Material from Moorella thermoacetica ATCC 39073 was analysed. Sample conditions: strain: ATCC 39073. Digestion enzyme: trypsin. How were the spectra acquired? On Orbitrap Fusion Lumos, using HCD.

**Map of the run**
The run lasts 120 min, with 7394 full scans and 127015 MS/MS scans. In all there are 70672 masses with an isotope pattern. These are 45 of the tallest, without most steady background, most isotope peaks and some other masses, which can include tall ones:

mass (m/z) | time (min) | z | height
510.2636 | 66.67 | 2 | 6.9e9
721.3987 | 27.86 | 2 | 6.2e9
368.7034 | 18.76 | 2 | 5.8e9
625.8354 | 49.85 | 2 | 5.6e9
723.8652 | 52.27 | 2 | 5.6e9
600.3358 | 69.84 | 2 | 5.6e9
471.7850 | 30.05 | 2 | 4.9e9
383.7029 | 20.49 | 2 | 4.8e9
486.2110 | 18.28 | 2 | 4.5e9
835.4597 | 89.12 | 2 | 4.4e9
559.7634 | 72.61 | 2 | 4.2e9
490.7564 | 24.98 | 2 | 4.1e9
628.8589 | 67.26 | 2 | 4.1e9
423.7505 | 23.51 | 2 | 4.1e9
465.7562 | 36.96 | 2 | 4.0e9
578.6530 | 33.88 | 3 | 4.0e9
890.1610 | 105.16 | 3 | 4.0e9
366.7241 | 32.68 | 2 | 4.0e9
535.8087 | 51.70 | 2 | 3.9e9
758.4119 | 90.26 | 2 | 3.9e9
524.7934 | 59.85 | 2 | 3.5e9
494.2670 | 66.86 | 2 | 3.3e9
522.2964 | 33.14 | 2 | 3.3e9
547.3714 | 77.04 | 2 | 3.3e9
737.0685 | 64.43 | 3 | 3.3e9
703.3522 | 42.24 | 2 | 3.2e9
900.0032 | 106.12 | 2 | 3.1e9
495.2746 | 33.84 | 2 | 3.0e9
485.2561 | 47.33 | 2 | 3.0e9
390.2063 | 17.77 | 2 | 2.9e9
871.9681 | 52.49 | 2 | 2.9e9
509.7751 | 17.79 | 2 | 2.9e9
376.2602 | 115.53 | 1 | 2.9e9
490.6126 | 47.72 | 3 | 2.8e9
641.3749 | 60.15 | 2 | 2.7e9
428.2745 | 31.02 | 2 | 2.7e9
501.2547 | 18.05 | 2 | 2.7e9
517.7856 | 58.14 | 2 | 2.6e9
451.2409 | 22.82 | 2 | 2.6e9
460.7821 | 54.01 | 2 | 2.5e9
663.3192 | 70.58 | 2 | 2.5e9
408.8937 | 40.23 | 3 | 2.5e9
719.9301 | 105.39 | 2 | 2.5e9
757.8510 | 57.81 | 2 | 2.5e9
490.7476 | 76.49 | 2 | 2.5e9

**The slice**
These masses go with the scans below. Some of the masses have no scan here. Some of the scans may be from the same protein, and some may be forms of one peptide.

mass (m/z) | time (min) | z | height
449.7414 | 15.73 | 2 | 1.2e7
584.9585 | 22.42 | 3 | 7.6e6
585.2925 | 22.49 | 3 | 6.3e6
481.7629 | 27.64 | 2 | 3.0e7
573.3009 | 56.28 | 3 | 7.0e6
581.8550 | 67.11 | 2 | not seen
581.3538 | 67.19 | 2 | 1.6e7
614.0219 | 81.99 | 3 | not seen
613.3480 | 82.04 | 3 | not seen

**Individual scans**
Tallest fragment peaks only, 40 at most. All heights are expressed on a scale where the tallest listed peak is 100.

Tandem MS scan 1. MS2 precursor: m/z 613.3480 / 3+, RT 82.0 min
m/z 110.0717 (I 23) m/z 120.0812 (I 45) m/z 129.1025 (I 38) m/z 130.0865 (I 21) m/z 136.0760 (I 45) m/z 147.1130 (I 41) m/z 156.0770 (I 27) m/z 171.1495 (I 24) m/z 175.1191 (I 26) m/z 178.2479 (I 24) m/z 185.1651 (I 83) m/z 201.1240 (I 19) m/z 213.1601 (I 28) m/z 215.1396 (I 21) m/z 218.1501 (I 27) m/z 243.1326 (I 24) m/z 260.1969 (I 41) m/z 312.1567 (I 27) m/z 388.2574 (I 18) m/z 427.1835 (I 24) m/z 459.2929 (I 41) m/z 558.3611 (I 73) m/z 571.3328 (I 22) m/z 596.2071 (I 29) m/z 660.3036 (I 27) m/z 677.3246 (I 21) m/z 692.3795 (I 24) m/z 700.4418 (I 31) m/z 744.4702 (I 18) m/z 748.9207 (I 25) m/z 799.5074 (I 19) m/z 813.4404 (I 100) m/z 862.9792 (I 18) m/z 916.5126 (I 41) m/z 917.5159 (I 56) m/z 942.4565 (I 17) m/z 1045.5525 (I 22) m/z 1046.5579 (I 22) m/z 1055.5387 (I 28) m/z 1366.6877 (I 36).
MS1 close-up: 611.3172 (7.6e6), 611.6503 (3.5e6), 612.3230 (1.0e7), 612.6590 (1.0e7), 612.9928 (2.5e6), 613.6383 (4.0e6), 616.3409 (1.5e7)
Leading candidate: LVELLDRGEELPVDLK
Confidence: strong, 90%
Next best: none found
Protein: Hydro-lyase, Fe-S type, tartrate/fumarate subfamily, beta region (Moth_2282, Q2RG70)
Peak assignments: y1-H2O 129.1025, y1-NH3 130.0865, y1 147.1130, a2 185.1651, b2 213.1601, y2 260.1969, int. PVD 312.1567, y12^2+ 692.3795, y13^2+ 748.9207, y14^2+ 813.4404, y15^2+ 862.9792

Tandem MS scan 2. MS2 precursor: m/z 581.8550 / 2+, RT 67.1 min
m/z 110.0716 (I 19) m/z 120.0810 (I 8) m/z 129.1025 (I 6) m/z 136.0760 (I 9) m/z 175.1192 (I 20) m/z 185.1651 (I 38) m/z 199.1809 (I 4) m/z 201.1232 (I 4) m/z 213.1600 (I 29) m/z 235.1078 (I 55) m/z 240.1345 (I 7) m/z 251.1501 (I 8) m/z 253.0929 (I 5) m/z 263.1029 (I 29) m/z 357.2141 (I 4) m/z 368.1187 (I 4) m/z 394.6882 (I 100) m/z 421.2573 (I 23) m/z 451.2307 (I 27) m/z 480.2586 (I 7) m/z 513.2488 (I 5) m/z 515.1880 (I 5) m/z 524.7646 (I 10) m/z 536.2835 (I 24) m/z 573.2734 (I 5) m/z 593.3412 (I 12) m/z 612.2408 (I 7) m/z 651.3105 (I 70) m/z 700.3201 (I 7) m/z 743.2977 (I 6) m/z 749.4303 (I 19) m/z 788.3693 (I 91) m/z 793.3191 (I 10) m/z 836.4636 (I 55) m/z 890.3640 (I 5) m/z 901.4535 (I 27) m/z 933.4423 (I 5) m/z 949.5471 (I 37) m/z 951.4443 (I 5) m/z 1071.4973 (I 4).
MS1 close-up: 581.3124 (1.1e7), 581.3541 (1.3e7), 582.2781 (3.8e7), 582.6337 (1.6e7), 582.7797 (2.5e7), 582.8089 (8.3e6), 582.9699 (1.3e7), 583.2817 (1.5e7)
Leading candidate: VLISGVIYAAR selected as M+1
Confidence: very strong, 99%
Next best: none found
Protein: Hydro-lyase, Fe-S type, tartrate/fumarate subfamily, beta region (Moth_2282, Q2RG70)
Peak assignments: imm. Y 136.0760, y1 175.1192, a2 185.1651, b2 213.1600, int. ISGV 357.2141, y4 480.2586, y5 593.3412, y7 749.4303, y8 836.4636, y9 949.5471

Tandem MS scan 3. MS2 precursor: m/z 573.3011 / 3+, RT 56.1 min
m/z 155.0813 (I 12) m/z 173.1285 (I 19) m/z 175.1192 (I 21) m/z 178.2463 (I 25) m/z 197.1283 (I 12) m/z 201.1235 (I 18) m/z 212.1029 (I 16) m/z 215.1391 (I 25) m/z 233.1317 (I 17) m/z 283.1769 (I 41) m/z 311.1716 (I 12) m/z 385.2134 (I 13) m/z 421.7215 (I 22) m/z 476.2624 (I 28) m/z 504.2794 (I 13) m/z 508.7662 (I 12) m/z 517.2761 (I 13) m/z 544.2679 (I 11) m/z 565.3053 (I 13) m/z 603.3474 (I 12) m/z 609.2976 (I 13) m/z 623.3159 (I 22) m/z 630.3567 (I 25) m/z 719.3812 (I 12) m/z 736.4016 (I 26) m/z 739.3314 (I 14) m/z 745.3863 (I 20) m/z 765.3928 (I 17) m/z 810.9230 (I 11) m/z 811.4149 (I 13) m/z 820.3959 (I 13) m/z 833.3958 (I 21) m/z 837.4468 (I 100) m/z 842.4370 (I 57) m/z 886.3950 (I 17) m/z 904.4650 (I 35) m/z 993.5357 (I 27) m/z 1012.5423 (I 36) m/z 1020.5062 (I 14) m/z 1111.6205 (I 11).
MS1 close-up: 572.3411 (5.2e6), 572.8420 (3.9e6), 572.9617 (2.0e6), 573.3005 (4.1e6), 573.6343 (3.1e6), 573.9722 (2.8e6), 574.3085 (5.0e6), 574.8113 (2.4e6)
Leading candidate: HLHTPLSVDDVESLR
Confidence: strong, 90%
Next best: none found
Protein: Hydro-lyase, Fe-S type, tartrate/fumarate subfamily, beta region (Moth_2282, Q2RG70)
Peak assignments: y1 175.1192, y4 504.2794, y5 603.3474, y7 833.3958

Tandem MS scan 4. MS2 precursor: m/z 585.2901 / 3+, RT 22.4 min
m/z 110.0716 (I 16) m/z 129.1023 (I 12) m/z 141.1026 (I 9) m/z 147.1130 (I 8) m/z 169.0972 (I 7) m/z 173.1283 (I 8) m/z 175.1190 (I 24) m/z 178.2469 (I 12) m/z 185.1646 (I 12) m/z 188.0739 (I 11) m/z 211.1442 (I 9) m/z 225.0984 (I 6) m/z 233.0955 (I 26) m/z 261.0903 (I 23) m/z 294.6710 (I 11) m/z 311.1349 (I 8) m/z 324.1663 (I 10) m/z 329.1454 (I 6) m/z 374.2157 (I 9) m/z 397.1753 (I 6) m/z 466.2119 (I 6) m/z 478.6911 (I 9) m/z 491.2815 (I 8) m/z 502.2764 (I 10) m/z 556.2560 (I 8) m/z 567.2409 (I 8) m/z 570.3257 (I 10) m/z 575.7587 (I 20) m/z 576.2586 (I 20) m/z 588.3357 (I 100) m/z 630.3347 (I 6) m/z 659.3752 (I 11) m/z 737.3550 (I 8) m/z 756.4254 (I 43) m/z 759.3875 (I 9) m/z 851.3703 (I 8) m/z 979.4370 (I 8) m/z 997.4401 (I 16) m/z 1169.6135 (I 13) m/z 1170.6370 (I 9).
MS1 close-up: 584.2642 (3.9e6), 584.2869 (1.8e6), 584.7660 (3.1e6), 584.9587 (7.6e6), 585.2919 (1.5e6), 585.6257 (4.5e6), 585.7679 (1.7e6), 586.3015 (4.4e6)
Leading candidate: MEVSHPSTQPAPGSSLK selected as M+1
Confidence: strong, 90%
Next best: none found
Protein: Hydro-lyase, Fe-S type, tartrate/fumarate subfamily, beta region (Moth_2282, Q2RG70)
Peak assignments: imm. H 110.0716, y1-H2O 129.1023, int. PA-CO 141.1026, y1 147.1130, int. PA 169.0972, int. SH 225.0984, a2 233.0955, b2 261.0903, y6^2+ 294.6710, int. VSH 324.1663, int. PGSS 329.1454, y5 491.2815, y6-H2O 570.3257, y6 588.3357, y7 659.3752, y8 756.4254, b8-H2O 851.3703, b9-H2O 979.4370, b9 997.4401, y12 1169.6135

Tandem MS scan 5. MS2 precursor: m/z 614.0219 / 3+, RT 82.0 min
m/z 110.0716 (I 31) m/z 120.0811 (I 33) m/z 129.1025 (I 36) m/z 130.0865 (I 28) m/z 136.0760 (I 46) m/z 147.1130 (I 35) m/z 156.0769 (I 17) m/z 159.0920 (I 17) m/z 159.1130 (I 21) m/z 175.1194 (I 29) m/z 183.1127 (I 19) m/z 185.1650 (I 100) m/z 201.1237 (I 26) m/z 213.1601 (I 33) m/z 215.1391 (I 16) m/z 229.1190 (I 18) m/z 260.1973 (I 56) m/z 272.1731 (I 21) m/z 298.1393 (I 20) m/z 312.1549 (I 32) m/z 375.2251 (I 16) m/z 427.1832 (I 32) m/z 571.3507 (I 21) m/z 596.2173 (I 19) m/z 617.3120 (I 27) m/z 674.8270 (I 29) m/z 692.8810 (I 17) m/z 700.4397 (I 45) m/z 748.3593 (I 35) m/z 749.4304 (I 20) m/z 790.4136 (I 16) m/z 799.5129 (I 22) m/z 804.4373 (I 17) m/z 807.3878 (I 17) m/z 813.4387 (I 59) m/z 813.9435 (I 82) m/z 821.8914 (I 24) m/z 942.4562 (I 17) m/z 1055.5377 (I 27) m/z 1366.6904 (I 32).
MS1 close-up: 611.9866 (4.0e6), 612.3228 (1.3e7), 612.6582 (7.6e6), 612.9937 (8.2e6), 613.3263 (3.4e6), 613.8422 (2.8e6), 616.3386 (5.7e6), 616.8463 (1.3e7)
Leading candidate: LVELLDRGEELPVDLK selected as M+2
Confidence: moderate, 80%
Next best: none found
Protein: Hydro-lyase, Fe-S type, tartrate/fumarate subfamily, beta region (Moth_2282, Q2RG70), if the peptide is right
Peak assignments: y1-H2O 129.1025, y1-NH3 130.0865, y1 147.1130, a2 185.1650, b2 213.1601, y2 260.1973, int. PVD 312.1549, y3 375.2251, y5 571.3507, y14-H2O^2+ 804.4373, y14^2+ 813.4387, y14^2+ iso1 813.9435

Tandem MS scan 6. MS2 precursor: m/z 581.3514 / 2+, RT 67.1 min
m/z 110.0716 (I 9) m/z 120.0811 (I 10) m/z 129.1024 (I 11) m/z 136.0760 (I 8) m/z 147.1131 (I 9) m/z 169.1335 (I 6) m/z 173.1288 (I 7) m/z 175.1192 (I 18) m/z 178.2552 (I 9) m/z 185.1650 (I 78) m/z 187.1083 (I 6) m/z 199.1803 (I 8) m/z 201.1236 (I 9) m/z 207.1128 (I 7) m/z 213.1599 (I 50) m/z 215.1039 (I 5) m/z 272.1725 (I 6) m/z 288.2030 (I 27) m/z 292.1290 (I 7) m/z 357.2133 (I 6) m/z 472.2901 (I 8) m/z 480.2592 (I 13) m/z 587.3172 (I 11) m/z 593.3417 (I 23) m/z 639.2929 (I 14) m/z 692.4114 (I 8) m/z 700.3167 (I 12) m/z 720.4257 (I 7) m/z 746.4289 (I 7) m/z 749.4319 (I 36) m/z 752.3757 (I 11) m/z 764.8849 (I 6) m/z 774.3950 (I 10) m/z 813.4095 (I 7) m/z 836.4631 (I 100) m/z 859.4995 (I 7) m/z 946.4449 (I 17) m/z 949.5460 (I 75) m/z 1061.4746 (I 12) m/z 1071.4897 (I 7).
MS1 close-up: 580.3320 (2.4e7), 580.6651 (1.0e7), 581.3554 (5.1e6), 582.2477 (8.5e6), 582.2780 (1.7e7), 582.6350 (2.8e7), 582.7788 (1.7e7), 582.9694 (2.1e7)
Leading candidate: VLISGVIYAAR
Confidence: very strong, 99%
Next best: none found
Protein: Hydro-lyase, Fe-S type, tartrate/fumarate subfamily, beta region (Moth_2282, Q2RG70)
Peak assignments: imm. Y 136.0760, int. IS-CO 173.1288, y1 175.1192, a2 185.1650, int. IS 201.1236, b2 213.1599, int. ISGV 357.2133, y4 480.2592, y5 593.3417, y6 692.4114, y7 749.4319, y8 836.4631, y9 949.5460

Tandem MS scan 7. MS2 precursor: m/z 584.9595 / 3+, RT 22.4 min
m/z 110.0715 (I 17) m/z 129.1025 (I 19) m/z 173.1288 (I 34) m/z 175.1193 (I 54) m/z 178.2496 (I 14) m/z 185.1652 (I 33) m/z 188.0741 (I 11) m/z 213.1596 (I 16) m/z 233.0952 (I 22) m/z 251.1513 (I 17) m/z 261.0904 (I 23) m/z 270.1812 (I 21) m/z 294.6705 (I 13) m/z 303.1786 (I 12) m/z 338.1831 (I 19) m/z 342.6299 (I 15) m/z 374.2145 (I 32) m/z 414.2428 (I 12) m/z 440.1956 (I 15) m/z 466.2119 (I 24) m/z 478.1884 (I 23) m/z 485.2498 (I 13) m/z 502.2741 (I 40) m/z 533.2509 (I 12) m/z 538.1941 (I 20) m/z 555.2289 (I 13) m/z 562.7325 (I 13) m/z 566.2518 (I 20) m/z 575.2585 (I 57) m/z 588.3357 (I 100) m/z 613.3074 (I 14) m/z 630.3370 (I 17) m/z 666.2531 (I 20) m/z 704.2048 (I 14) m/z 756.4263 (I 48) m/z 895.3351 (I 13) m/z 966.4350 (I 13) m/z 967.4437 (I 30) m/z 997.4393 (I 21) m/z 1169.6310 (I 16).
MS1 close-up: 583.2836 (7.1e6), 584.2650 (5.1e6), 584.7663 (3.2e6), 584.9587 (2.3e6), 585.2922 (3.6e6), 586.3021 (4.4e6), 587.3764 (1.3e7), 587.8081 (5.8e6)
Leading candidate: MEVSHPSTQPAPGSSLK
Confidence: strong, 90%
Next best: none found
Protein: Hydro-lyase, Fe-S type, tartrate/fumarate subfamily, beta region (Moth_2282, Q2RG70)
Peak assignments: imm. H 110.0715, y1-H2O 129.1025, a2 233.0952, b2 261.0904, y6^2+ 294.6705, y6 588.3357, y8 756.4263, b9 997.4393

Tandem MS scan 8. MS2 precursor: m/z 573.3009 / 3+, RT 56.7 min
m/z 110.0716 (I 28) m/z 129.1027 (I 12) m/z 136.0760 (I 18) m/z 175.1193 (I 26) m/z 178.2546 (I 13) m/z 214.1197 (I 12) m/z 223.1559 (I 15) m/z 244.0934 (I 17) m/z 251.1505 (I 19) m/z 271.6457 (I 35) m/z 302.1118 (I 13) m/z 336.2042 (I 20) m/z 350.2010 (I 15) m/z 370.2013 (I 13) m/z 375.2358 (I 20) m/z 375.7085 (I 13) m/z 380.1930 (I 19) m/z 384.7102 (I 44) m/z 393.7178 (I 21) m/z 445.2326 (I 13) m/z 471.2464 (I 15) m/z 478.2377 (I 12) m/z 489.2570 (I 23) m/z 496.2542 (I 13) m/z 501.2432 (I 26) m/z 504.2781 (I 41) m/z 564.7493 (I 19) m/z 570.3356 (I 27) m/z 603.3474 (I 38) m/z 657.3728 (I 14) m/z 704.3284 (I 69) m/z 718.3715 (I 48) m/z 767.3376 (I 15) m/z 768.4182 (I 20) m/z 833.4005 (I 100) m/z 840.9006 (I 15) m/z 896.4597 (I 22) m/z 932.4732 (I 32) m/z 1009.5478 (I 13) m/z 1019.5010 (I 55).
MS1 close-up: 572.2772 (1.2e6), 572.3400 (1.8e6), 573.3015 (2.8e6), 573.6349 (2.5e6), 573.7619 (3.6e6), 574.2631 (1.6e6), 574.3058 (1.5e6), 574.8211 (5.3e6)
Same precursor as scan 3. The peaks in common include scan 3's y1, y4, y5 and y7.
Leading candidate: HLHTPLSVDDVESLR
Confidence: very strong, 99%
Next best: none found
Protein: Hydro-lyase, Fe-S type, tartrate/fumarate subfamily, beta region (Moth_2282, Q2RG70)
Peak assignments: imm. H 110.0716, y1 175.1193, a2 223.1559, b2 251.1505, b6^2+ 350.2010, b3-H2O 370.2013, y3 375.2358, b7-H2O^2+ 384.7102, b7^2+ 393.7178, b4-H2O 471.2464, b4 489.2570, y4 504.2781, y5 603.3474, y6 718.3715, b7-H2O 768.4182, y7 833.4005, y8 932.4732, y9 1019.5010

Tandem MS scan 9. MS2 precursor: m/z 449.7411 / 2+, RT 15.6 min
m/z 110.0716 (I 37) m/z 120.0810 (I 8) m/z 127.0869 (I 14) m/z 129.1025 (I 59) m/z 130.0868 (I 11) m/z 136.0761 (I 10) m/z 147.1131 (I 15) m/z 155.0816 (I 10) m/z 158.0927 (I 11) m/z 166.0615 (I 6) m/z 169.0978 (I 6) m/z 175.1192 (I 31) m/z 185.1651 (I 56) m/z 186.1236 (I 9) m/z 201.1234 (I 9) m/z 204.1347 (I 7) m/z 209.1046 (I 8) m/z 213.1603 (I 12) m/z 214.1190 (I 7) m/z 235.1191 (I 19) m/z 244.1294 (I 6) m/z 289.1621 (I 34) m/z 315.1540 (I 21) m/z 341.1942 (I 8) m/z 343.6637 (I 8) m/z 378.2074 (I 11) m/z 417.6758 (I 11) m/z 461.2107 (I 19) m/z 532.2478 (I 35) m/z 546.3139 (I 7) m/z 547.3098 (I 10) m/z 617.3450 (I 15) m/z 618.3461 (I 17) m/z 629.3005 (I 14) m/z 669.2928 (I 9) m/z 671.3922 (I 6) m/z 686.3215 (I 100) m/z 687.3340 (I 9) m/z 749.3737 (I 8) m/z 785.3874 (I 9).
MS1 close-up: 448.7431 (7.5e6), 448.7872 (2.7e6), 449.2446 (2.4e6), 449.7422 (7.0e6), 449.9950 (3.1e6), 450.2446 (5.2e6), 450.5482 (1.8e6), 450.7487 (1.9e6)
Leading candidate: LVGPAGDNR
Confidence: very strong, 99%
Next best: none found
Protein: Hydro-lyase, Fe-S type, tartrate/fumarate subfamily, beta region (Moth_2282, Q2RG70)
Peak assignments: int. GP-CO 127.0869, int. GP 155.0816, y1-NH3 158.0927, int. PA 169.0978, y1 175.1192, a2 185.1651, b2 213.1603, y2 289.1621, y6^2+ 315.1540, y7^2+ 343.6637, y4 461.2107, y5 532.2478, y6 629.3005, y7-NH3 669.2928, y7 686.3215, y8 785.3874

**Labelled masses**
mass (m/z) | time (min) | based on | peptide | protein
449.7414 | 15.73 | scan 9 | LVGPAGDNR | Hydro-lyase, Fe-S type, tartrate/fumarate subfamily, beta region (Q2RG70)
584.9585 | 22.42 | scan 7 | MEVSHPSTQPAPGSSLK | Hydro-lyase, Fe-S type, tartrate/fumarate subfamily, beta region (Q2RG70)
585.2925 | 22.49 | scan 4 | MEVSHPSTQPAPGSSLK selected as M+1 | Hydro-lyase, Fe-S type, tartrate/fumarate subfamily, beta region (Q2RG70)
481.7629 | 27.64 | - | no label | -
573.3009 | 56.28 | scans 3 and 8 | HLHTPLSVDDVESLR | Hydro-lyase, Fe-S type, tartrate/fumarate subfamily, beta region (Q2RG70)
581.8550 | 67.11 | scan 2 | VLISGVIYAAR selected as M+1 | Hydro-lyase, Fe-S type, tartrate/fumarate subfamily, beta region (Q2RG70)
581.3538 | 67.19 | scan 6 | VLISGVIYAAR | Hydro-lyase, Fe-S type, tartrate/fumarate subfamily, beta region (Q2RG70)
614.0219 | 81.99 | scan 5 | LVELLDRGEELPVDLK selected as M+2 (uncertain) | Hydro-lyase, Fe-S type, tartrate/fumarate subfamily, beta region (Q2RG70), if the peptide is right
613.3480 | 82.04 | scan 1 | LVELLDRGEELPVDLK | Hydro-lyase, Fe-S type, tartrate/fumarate subfamily, beta region (Q2RG70)

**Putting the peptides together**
- Scans 1, 2, 3, 4, 6, 7, 8 and 9: 5 peptides of Hydro-lyase, Fe-S type, tartrate/fumarate subfamily, beta region (Moth_2282, Q2RG70). These scans cover residues 1-17, 19-27, 36-50, 55-65 and 72-87 of its 219 residues. Scan 5 may belong here too.